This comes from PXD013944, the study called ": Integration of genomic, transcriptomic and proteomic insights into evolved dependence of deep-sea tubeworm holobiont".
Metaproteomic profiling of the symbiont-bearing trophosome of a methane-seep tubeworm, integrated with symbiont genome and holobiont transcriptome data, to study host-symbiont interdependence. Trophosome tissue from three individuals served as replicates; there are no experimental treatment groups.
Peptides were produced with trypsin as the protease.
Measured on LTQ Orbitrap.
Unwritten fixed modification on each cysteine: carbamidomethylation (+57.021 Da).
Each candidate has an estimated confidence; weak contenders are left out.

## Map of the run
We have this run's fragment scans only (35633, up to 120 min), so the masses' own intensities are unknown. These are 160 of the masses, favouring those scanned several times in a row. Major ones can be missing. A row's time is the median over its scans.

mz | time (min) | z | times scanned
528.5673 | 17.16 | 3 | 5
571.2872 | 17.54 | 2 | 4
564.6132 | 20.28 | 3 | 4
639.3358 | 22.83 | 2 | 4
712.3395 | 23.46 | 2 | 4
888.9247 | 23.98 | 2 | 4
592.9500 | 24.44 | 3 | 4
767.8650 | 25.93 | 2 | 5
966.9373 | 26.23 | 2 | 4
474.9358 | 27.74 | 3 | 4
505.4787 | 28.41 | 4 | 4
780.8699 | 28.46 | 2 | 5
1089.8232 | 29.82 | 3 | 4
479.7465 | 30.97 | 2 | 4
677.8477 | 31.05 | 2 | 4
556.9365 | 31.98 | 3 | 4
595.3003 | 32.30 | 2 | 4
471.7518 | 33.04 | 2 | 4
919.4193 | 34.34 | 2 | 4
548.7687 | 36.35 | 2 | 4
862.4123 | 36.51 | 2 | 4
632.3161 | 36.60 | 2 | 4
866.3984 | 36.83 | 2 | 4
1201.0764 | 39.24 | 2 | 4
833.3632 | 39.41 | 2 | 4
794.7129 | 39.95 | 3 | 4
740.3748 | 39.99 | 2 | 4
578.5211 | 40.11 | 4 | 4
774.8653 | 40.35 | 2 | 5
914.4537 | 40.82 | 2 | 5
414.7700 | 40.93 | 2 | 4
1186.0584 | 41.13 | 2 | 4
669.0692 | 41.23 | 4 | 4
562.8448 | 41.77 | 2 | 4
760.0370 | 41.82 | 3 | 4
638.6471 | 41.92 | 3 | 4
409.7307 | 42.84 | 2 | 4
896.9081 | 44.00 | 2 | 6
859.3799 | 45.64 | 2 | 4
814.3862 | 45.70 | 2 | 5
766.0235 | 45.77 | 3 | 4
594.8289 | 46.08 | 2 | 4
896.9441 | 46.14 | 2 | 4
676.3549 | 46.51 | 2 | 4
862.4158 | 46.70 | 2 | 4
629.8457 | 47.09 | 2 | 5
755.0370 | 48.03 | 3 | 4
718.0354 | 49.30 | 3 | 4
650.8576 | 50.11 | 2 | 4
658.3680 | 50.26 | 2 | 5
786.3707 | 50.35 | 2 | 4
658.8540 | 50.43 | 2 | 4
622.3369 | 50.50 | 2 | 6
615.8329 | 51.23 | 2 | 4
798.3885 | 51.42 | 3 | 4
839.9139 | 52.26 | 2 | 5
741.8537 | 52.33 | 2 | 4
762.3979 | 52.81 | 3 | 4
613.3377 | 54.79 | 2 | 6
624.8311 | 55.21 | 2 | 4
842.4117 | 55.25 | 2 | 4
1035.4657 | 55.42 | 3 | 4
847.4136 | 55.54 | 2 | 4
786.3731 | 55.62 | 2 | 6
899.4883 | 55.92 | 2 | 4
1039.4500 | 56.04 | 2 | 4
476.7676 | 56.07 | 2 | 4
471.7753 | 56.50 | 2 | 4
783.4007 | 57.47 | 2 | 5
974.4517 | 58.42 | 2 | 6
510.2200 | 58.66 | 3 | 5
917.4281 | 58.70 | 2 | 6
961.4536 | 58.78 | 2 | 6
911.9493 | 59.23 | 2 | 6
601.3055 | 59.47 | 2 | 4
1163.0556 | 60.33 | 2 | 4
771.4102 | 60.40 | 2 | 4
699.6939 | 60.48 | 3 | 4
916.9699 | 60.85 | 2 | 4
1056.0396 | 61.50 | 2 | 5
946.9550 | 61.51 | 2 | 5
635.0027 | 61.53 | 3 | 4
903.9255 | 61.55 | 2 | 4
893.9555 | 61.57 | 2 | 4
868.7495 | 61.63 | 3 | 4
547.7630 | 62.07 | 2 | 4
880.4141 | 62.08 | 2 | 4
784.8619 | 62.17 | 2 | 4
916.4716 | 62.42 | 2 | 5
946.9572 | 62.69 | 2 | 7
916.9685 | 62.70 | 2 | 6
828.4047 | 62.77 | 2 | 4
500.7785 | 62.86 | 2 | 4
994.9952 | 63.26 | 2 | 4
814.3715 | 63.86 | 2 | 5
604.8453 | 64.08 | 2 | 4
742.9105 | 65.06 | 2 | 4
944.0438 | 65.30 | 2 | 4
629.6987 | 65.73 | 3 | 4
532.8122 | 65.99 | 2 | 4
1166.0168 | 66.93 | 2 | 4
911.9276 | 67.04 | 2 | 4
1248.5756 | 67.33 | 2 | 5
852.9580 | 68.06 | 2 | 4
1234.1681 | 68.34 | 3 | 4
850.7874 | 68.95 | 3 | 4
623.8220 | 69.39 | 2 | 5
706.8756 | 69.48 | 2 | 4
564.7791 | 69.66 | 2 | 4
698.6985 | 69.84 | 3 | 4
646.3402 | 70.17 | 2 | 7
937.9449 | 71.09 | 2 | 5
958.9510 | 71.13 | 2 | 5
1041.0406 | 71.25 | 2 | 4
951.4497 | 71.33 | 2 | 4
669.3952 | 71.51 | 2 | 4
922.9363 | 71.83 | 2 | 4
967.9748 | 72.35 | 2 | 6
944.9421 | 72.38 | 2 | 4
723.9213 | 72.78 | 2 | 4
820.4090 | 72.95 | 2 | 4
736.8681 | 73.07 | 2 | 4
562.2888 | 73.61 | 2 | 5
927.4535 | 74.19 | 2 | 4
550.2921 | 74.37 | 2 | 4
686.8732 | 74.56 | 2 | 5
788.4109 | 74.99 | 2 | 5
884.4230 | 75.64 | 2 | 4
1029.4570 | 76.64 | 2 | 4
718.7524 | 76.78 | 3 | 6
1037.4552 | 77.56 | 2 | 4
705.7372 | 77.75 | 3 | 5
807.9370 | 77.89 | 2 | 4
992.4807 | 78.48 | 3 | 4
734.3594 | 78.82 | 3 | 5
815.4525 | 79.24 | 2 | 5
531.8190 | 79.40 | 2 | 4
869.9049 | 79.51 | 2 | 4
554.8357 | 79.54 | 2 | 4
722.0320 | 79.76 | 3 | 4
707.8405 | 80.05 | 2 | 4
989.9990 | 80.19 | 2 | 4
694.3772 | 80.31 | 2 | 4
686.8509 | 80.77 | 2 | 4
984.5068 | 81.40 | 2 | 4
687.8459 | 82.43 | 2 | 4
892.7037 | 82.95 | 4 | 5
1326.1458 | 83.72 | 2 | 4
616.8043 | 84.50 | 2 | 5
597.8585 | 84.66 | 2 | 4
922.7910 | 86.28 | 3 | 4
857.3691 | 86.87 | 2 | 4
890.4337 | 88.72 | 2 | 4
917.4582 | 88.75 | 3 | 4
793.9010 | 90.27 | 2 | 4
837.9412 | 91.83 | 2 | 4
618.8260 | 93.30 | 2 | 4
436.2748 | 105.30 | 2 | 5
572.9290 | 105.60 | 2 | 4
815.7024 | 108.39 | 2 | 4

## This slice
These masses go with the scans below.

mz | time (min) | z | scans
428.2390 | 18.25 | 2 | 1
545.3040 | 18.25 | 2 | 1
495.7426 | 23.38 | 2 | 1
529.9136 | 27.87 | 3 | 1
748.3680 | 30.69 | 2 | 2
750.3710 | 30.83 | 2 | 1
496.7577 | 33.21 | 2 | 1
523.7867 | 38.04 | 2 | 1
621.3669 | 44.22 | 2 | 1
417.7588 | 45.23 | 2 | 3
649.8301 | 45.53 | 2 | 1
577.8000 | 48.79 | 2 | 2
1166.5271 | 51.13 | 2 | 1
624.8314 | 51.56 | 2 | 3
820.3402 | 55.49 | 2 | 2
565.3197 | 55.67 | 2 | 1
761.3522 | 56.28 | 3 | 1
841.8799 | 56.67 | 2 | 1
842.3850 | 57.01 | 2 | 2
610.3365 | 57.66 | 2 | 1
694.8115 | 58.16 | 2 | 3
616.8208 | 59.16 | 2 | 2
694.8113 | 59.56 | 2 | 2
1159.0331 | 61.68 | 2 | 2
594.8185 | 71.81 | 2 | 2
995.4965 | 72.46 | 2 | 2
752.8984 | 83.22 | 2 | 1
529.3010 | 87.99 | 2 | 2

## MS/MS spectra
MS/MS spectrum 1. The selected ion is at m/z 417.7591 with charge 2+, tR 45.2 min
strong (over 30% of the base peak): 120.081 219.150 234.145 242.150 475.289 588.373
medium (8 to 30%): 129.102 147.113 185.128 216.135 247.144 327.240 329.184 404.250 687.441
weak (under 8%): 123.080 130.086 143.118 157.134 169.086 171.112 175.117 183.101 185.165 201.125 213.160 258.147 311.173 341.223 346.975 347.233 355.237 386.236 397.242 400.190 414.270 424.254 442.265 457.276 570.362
Interpreted peaks:
y_1	147.113
y_2	234.145
y_3	347.233
y_4	404.250
y_5	475.289
y_6	588.373
y_7	687.441
b_2	247.144
y_1-18	129.102
y_1-17	130.086
y_2-18	216.135
y_4-18	386.236
y_5-18	457.276
y_6-18	570.362
a_2	219.150
internal GL-28	143.118
internal IA-28	157.134
internal GL	171.112
internal IA	185.128
internal VI-28	185.165
internal LS	201.125
internal VI	213.160
internal IAG	242.150
internal GLS	258.147
internal AGLS	329.184
internal IAGL	355.237
immonium F	120.081
What it could be:
* FVIAGLSK | uncertain, 50%
* FVLAGLSK | uncertain, 50%

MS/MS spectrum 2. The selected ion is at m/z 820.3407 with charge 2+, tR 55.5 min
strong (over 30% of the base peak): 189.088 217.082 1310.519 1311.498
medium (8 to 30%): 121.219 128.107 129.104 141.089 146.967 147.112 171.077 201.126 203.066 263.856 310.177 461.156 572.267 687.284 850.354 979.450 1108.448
Interpreted peaks:
y_1	147.112
y_2	310.177
y_4	572.267
y_6	850.354
y_8	1108.448
y_10	1310.519
b_2	217.082
a_2	189.088
internal SD	203.066
What it could be:
* SEISDEEYDDFYK | secure, 99%

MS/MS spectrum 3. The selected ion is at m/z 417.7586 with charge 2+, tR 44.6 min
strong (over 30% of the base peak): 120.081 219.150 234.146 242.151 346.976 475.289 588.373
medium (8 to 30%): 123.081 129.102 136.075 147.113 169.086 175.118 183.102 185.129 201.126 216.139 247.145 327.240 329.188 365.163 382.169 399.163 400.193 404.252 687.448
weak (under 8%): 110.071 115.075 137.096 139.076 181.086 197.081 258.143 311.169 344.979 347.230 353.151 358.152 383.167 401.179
Interpreted peaks:
y_1	147.113
y_2	234.146
y_3	347.230
y_4	404.252
y_5	475.289
y_6	588.373
y_7	687.448
b_2	247.145
y_1-18	129.102
a_2	219.150
internal IA	185.129
internal LS	201.126
internal IAG	242.151
internal GLS	258.143
immonium F	120.081
What it could be:
* FVIAGLSK | uncertain, 50%
* FVLAGLSK | uncertain, 50%

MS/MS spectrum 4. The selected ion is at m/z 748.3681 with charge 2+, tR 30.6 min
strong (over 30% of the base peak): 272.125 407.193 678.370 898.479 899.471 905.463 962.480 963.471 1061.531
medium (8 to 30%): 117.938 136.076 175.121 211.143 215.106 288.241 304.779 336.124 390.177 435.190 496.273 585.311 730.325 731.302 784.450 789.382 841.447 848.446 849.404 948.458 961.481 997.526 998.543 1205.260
Interpreted peaks:
y_1	175.121
y_8	848.446
y_9	905.463
y_10	962.480
y_11	1061.531
b_2	215.106
b_3	272.125
b_4	435.190
y_10-64	898.479
internal DGY	336.124
immonium Y	136.076
What it could be:
* VDGYVGGPGM[Oxidation]VTTAR | probable, 85%
* VDGYVGGP[Oxidation]GMVTTAR | outside chance, 10%

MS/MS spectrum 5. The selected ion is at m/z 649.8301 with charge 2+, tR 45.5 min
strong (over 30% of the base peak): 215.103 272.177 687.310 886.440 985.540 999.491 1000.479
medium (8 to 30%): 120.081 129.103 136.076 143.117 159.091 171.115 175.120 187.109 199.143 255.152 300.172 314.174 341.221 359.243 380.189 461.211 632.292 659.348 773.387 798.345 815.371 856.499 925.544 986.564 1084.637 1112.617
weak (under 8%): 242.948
Interpreted peaks:
y_1	175.120
y_4	461.211
y_6	687.310
y_7	815.371
y_9	999.491
b_2	300.172
y_7-17	798.345
a_2	272.177
immonium W	159.091
What it could be:
* WILAQPEGNDR | probable, 90%

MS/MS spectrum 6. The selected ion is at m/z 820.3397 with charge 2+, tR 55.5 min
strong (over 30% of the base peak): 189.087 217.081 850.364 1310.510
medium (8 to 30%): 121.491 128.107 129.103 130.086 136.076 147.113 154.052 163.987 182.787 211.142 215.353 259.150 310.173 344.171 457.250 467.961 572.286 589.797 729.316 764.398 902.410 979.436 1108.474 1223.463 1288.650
Same precursor as scan 2 and at about the same time. The peaks in common include scan 2's b_2, y_1, y_2, y_6 and y_10.
Interpreted peaks:
y_1	147.113
y_2	310.173
y_3	457.250
y_6	850.364
y_9	1223.463
y_10	1310.510
b_2	217.081
y_1-18	129.103
y_1-17	130.086
a_2	189.087
immonium Y	136.076
What it could be:
* SEISDEEYDDFYK | secure, 99%

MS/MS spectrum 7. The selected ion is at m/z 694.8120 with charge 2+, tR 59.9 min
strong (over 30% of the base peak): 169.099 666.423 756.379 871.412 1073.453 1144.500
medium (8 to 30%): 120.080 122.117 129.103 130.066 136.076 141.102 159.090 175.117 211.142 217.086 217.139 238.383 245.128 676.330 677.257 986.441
Interpreted peaks:
y_1	175.117
y_6	756.379
y_8	986.441
y_9	1073.453
y_10	1144.500
b_2	245.128
internal PA-28	141.102
internal PA	169.099
immonium F	120.080
What it could be:
* FPASN[Deamidated]DGFETFR | probable, 90%

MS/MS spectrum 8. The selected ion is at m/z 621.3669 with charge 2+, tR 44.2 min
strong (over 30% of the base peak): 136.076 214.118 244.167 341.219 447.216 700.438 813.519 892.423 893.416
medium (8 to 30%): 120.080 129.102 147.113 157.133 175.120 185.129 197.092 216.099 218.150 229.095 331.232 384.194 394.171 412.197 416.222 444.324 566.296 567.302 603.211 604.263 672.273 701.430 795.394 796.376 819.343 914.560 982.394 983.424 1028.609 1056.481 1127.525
Interpreted peaks:
y_1	147.113
y_2	218.150
y_3	331.232
y_4	444.324
y_7	700.438
y_8	813.519
y_9	914.560
y_10	1028.609
b_2	214.118
y_1-18	129.102
b_2-17	197.092
What it could be:
* VNNTIGQALLAK | secure, 99%

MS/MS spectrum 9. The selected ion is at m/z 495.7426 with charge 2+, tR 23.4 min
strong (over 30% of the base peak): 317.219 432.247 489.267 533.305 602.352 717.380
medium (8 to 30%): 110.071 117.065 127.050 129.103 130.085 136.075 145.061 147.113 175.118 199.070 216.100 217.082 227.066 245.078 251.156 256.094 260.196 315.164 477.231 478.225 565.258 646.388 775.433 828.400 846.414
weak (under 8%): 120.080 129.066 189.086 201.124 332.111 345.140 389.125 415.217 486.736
Interpreted peaks:
y_1	147.113
y_2	260.196
y_3	317.219
y_4	432.247
y_5	489.267
y_6	602.352
y_7	717.380
y_8	846.414
b_2	145.061
y_1-18	129.103
y_1-17	130.085
y_4-17	415.217
b_2-18	127.050
b_3-18	256.094
a_2	117.065
precursor-18(2+)	486.736
internal SE-28	189.086
internal SE-18	199.070
internal SE	217.082
internal ED-18	227.066
internal ED	245.078
internal SED	332.111
What it could be:
* GSEDLGN[Deamidated]GLK | secure, 99%

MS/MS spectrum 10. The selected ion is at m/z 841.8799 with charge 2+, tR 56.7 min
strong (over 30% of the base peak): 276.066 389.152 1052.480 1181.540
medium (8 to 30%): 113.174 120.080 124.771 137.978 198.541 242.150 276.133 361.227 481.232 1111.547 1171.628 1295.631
Interpreted peaks:
y_9	1052.480
y_10	1181.540
b_2	276.066
b_3	389.152
What it could be:
* CDILEPATMQGYER | probable, 90%

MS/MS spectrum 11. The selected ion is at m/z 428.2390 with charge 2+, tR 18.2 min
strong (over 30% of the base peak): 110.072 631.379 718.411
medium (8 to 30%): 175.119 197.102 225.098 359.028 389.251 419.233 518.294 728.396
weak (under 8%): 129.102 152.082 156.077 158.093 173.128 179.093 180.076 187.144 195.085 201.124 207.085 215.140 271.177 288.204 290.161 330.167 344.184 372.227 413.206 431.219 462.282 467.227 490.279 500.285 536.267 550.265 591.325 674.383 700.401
Interpreted peaks:
y_1	175.119
y_2	288.204
y_4	518.294
y_5	631.379
y_6	718.411
b_2	225.098
y_1-17	158.093
y_2-17	271.177
y_4-18	500.285
y_6-18	700.401
b_2-18	207.085
b_5-18	550.265
a_2	197.102
precursor-18(2+)	419.233
internal SL-28	173.128
internal LT-28	187.144
internal SL	201.124
internal LT	215.140
internal LTE	344.184
immonium H	110.072
What it could be:
* HSLTEIR | favoured, 80%
* HSLETIR | outside chance, 15%

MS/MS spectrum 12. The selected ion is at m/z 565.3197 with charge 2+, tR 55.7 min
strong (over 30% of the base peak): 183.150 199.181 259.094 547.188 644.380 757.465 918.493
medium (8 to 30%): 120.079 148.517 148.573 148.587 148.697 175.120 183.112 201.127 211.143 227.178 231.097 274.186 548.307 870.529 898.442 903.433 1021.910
Interpreted peaks:
y_1	175.120
y_2	274.186
y_6	644.380
y_7	757.465
y_8	870.529
b_2	259.094
a_2	231.097
What it could be:
* EEIIGLAEVR with an M+1 precursor | probable, 85%
* EEILQILDR with an M+1 precursor | outside chance, 10%

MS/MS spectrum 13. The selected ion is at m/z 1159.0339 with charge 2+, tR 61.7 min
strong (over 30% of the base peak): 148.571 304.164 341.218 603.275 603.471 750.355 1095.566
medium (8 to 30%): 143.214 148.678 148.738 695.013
Interpreted peaks:
y_2	304.164
y_5	603.275
y_6	750.355
What it could be:
* ATITNMGAEM[Oxidation]GATTSIFPSDER with an M+1 precursor | uncertain, 40%
* ATITNM[Oxidation]GAEMGATTSIFPSDER with an M+1 precursor | outside chance, 15%

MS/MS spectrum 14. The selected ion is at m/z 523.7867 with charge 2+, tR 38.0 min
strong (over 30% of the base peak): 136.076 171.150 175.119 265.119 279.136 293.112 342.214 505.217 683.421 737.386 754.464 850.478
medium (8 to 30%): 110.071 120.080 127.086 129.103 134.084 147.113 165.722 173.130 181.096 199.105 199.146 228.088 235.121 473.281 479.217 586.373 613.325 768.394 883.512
Interpreted peaks:
y_1	175.119
y_4	473.281
y_5	586.373
y_6	683.421
y_6(2+)	342.214
y_7	754.464
y_8	883.512
b_2	293.112
a_2	265.119
immonium Y	136.076
What it could be:
* YEAPLLNAR | secure, 99%

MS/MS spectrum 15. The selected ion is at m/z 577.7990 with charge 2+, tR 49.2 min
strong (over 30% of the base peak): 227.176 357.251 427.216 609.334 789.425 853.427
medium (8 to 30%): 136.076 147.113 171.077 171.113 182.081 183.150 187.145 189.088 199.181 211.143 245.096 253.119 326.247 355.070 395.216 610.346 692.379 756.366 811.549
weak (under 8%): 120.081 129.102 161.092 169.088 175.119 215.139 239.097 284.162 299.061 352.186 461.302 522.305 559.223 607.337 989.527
Interpreted peaks:
y_1	175.119
y_4	522.305
y_5	609.334
y_6	756.366
y_7	853.427
y_7(2+)	427.216
b_2	189.088
y_6-64	692.379
y_7-64	789.425
y_7-64(2+)	395.216
b_2-18	171.077
b_3-18	284.162
a_2	161.092
immonium F	120.081
What it could be:
* STIPM[Oxidation]SLSFR | secure, 98%

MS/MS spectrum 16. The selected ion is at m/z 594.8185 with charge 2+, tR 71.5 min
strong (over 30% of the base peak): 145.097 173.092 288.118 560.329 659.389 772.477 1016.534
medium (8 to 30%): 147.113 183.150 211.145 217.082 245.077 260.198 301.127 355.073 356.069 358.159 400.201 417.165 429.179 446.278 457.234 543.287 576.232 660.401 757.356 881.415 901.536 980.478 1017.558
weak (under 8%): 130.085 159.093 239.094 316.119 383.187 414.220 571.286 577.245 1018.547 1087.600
Interpreted peaks:
y_1	147.113
y_2	260.198
y_3	446.278
y_4	560.329
y_5	659.389
y_6	772.477
y_8	1016.534
b_2	173.092
b_3	288.118
b_4	417.165
y_1-17	130.085
y_4-17	543.287
a_2	145.097
internal DE-28	217.082
internal DE	245.077
internal DEI	358.159
internal VNW	400.201
internal DEIV	457.234
immonium W	159.093
What it could be:
* TADEIVNWLK | secure, 99%

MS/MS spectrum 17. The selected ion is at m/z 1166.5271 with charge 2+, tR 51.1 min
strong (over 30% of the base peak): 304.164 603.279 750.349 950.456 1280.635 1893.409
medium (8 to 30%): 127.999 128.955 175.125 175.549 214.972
Interpreted peaks:
y_2	304.164
y_5	603.279
y_6	750.349
What it could be:
* ATITNM[Oxidation]GAEM[Oxidation]GATTSIFPSDER | uncertain, 60%

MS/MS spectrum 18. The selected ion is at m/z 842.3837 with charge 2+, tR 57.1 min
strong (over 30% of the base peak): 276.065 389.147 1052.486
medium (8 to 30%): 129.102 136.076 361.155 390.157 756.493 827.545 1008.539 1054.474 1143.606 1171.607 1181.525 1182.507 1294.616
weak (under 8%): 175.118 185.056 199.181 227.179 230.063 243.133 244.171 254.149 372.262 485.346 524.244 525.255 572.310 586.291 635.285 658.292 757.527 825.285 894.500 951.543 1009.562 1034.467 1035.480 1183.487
Interpreted peaks:
y_1	175.118
y_4	524.244
y_9	1052.486
y_10	1181.525
y_11	1294.616
b_2	276.065
b_3	389.147
y_5-17	635.285
y_9-18	1034.467
a_3	361.155
internal LE	243.133
immonium Y	136.076
What it could be:
* CDILEPATMQGYER with an M+1 precursor | probable, 90%

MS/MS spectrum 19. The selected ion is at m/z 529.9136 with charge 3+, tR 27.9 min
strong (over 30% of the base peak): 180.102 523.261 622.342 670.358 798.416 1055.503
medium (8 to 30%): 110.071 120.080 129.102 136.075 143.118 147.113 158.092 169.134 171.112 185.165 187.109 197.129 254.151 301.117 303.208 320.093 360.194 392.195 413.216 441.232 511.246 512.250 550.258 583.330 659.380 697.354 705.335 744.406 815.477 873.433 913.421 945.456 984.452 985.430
Interpreted peaks:
y_1	147.113
y_4	550.258
y_7	913.421
y_8	984.452
y_9	1055.503
b_2	171.112
y_1-18	129.102
y_3-17(2+)	187.109
b_3-64	254.151
b_8-64	697.354
a_2	143.118
immonium F	120.080
What it could be:
* IGM[Oxidation]DVAASEFCKDK with an M+1 precursor | probable, 85%

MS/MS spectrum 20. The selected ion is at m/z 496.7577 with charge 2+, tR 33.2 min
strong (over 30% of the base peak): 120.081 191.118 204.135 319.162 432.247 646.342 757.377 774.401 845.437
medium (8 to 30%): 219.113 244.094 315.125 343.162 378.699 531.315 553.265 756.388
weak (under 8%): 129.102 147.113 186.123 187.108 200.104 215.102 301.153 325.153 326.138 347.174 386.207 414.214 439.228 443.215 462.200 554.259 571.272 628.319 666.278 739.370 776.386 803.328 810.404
Interpreted peaks:
y_1	147.113
y_2	204.135
y_3	319.162
y_4	432.247
y_5	531.315
y_6	646.342
y_7	774.401
y_8	845.437
b_2	219.113
b_3	347.174
b_4	462.200
y_1-18	129.102
y_2-18	186.123
y_2-17	187.108
y_3-18	301.153
y_7-18	756.388
y_7-17	757.377
y_7-18(2+)	378.699
y_8-18(2+)	414.214
a_2	191.118
internal AQ	200.104
internal DV	215.102
internal QD	244.094
internal QDV	343.162
internal DVID	443.215
immonium F	120.081
What it could be:
* FAQDVIDGK | secure, 99%

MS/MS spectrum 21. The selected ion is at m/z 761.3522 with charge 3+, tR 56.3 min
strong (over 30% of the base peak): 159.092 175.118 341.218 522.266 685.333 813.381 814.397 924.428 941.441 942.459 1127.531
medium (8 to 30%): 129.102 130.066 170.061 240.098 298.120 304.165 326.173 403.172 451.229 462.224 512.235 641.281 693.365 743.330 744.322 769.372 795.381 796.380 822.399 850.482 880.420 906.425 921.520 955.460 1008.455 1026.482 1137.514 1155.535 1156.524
Interpreted peaks:
y_1	175.118
y_2	304.165
y_3	451.229
y_4	522.266
y_5	685.333
y_6	813.381
y_7	941.441
y_8	1127.531
b_9	1026.482
b_10	1155.535
y_6-18	795.381
y_7-17	924.428
y_7-18(2+)	462.224
b_2-18	240.098
b_6-18	693.365
b_7-18	822.399
b_8-17	880.420
b_9-18	1008.455
b_10-18	1137.514
internal PVE	326.173
internal PVEGE	512.235
internal PVEGEE	641.281
immonium W	159.092
What it could be:
* EQEKPVEGEEWQQYAFER | secure, 99%

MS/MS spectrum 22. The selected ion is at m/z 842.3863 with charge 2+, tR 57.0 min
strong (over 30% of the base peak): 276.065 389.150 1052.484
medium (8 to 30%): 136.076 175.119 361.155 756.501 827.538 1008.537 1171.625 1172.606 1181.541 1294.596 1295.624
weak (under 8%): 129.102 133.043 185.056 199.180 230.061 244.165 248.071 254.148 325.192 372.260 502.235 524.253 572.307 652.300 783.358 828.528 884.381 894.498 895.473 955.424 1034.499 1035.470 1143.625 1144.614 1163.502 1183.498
Interpreted peaks:
y_1	175.119
y_4	524.253
y_5	652.300
y_6	783.358
y_7	884.381
y_8	955.424
y_9	1052.484
y_10	1181.541
y_11	1294.596
b_2	276.065
b_3	389.150
b_4	502.235
y_9-17	1035.470
y_10-18	1163.502
a_1	133.043
a_2	248.071
a_3	361.155
immonium Y	136.076
What it could be:
* CDILEPATMQGYER with an M+1 precursor | secure, 99%

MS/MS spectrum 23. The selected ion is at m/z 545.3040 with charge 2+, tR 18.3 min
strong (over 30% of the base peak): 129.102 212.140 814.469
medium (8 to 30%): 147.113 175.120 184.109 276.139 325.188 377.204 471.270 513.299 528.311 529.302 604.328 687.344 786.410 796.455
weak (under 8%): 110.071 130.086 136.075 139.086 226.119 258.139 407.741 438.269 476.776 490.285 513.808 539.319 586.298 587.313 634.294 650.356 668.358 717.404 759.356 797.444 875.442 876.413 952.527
Interpreted peaks:
y_1	147.113
y_3	377.204
y_4	490.285
y_5	604.328
y_6	717.404
y_7	814.469
y_7(2+)	407.741
b_2	276.139
y_1-18	129.102
y_1-17	130.086
y_5-17	587.313
y_7-18	796.455
y_7-17	797.444
b_2-64	212.140
internal PLN	325.188
internal PLNLT	539.319
What it could be:
* M[Oxidation]KPLNLTEK | secure, 99%

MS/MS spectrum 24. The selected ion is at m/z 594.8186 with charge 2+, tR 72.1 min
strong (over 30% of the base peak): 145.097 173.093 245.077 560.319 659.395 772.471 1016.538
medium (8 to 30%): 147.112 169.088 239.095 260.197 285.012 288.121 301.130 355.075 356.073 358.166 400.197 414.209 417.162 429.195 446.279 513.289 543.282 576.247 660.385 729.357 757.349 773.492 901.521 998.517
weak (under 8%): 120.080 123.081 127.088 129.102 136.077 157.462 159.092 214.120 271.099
Same precursor as scan 16. The peaks in common include scan 16's b_4, y_1, y_2, y_3, y_4, y_5, y_6 and y_8.
Interpreted peaks:
y_1	147.112
y_2	260.197
y_3	446.279
y_4	560.319
y_5	659.395
y_6	772.471
y_7	901.521
y_8	1016.538
b_2	173.093
b_3	288.121
b_4	417.162
y_1-18	129.102
y_4-17	543.282
y_8-18	998.517
a_2	145.097
internal VN	214.120
internal DE	245.077
internal NW	301.130
internal VNW	400.197
immonium W	159.092
What it could be:
* TADEIVNWLK | secure, 99%

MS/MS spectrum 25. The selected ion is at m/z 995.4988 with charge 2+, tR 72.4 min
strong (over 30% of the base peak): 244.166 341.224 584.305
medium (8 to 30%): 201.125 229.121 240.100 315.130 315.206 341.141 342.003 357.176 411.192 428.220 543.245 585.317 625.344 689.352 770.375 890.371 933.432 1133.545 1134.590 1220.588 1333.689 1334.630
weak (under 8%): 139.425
Interpreted peaks:
y_2	244.166
y_3	315.206
y_6	584.305
y_8	770.375
y_9	933.432
y_11	1133.545
y_12	1220.588
y_13	1333.689
b_2	229.121
b_3	357.176
b_4	428.220
b_5	543.245
b_4-17	411.192
a_2	201.125
internal QAD	315.130
What it could be:
* VEQADLLSSIYGEPGDAPK with an M+1 precursor | secure, 99%

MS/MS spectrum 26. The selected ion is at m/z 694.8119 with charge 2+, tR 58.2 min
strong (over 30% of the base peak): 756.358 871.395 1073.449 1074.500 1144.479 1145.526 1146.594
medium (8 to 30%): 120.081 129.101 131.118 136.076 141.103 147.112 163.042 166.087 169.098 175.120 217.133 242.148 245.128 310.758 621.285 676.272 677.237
Same precursor as scan 7, but 2 min earlier. Recurring here: scan 7's b_2, y_1, y_9 and y_10.
Interpreted peaks:
y_1	175.120
y_6	756.358
y_7	871.395
y_9	1073.449
y_10	1144.479
y_11(2+)	621.285
b_2	245.128
a_2	217.133
internal PA-28	141.103
internal PA	169.098
immonium F	120.081
What it could be:
* FPASN[Deamidated]DGFETFR | probable, 95%

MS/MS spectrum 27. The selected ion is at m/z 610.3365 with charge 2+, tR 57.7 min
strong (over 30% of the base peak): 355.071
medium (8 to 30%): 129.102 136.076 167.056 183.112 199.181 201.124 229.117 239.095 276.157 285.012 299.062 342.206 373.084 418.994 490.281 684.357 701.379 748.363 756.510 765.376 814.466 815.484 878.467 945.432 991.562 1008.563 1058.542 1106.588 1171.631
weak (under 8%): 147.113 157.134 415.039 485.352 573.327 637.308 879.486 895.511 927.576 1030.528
Interpreted peaks:
y_1	147.113
y_2	276.157
y_4	490.281
y_6	765.376
y_7	878.467
y_8	991.562
y_9	1106.588
b_2	229.117
b_3	342.206
y_1-18	129.102
y_5-64	573.327
y_6-17	748.363
y_7-64	814.466
a_2	201.124
What it could be:
* LDILQM[Oxidation]TIEK | probable, 95%

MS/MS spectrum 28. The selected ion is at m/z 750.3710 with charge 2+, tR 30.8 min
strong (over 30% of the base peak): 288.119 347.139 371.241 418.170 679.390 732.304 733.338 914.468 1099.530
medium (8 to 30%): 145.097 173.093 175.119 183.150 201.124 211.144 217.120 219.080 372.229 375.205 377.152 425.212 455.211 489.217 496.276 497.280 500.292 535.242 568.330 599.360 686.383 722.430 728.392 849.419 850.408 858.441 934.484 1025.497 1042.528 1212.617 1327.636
Interpreted peaks:
y_1	175.119
y_3	371.241
y_4	500.292
y_5	599.360
y_6	728.392
y_8	914.468
y_9	1042.528
y_10	1099.530
y_11	1212.617
y_12	1327.636
b_2	173.093
b_3	288.119
y_9-17	1025.497
a_2	145.097
internal EVEP	455.211
What it could be:
* TADIGQGEEVEPVR | secure, 99%

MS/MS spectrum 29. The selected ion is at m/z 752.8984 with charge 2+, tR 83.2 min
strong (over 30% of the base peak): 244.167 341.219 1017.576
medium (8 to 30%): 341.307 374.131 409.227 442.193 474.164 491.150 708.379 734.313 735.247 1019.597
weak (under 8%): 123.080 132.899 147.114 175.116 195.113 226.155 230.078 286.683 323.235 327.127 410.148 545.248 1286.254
Interpreted peaks:
y_1	175.116
y_3	409.227
y_6	708.379
y_9	1017.576
b_4	374.131
What it could be:
* GSNDLPVLAIDSFR with an M+1 precursor | probable, 85%

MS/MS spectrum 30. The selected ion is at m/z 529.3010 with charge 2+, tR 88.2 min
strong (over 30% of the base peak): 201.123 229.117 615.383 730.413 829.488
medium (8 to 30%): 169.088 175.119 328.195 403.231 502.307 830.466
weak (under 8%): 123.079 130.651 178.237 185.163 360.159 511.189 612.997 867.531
Interpreted peaks:
y_1	175.119
y_3	403.231
y_4	502.307
y_5	615.383
y_6	730.413
y_7	829.488
b_2	229.117
a_2	201.123
What it could be:
* DIVDLVLDR | probable, 95%

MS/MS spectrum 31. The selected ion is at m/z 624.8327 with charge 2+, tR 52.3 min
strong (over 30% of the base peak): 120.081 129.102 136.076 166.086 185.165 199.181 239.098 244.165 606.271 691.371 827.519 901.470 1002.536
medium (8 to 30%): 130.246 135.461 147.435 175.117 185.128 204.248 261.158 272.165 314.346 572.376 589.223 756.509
Interpreted peaks: -
What it could be: unknown

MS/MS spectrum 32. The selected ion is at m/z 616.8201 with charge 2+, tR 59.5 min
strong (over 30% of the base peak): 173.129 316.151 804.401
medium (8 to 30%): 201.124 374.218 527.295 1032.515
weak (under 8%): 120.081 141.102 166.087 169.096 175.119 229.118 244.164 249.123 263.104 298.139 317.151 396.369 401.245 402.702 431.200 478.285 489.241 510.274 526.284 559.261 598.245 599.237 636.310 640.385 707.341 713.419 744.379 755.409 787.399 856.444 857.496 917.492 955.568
Interpreted peaks:
y_1	175.119
y_3	374.218
y_4	489.241
y_5	636.310
y_6	707.341
y_7	804.401
y_7(2+)	402.702
y_8	917.492
y_9	1032.515
b_2	201.124
b_3	316.151
b_5	526.284
b_7	744.379
b_3-18	298.139
a_2	173.129
internal PA-28	141.102
internal PA	169.096
internal ID	229.118
internal FD	263.104
immonium F	120.081
What it could be:
* SIDIPAFDQAR | secure, 99%

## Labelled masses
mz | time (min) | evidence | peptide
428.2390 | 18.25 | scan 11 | HSLTEIR (uncertain)
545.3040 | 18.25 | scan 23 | M[Oxidation]KPLNLTEK
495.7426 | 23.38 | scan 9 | GSEDLGN[Deamidated]GLK
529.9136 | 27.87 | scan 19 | IGM[Oxidation]DVAASEFCKDK with an M+1 precursor
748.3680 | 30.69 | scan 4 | VDGYVGGPGM[Oxidation]VTTAR (site uncertain)
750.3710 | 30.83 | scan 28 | TADIGQGEEVEPVR
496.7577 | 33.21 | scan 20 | FAQDVIDGK
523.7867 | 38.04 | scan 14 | YEAPLLNAR
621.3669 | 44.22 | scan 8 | VNNTIGQALLAK
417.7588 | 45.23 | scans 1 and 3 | FVIAGLSK (I or L uncertain)
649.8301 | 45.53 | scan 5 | WILAQPEGNDR
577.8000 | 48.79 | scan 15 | STIPM[Oxidation]SLSFR
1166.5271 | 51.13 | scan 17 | ATITNM[Oxidation]GAEM[Oxidation]GATTSIFPSDER (uncertain)
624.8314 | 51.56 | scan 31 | unlabelled
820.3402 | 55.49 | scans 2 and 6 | SEISDEEYDDFYK
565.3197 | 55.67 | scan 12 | EEIIGLAEVR with an M+1 precursor
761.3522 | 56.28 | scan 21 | EQEKPVEGEEWQQYAFER
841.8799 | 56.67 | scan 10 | CDILEPATMQGYER
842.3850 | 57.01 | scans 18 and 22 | CDILEPATMQGYER with an M+1 precursor
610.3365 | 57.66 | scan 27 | LDILQM[Oxidation]TIEK
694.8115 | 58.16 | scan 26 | FPASN[Deamidated]DGFETFR
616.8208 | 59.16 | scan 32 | SIDIPAFDQAR
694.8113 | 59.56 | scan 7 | FPASN[Deamidated]DGFETFR
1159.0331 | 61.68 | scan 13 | ATITNMGAEM[Oxidation]GATTSIFPSDER with an M+1 precursor (only a guess)
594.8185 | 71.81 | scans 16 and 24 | TADEIVNWLK
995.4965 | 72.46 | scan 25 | VEQADLLSSIYGEPGDAPK with an M+1 precursor
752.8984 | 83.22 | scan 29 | GSNDLPVLAIDSFR with an M+1 precursor
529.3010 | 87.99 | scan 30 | DIVDLVLDR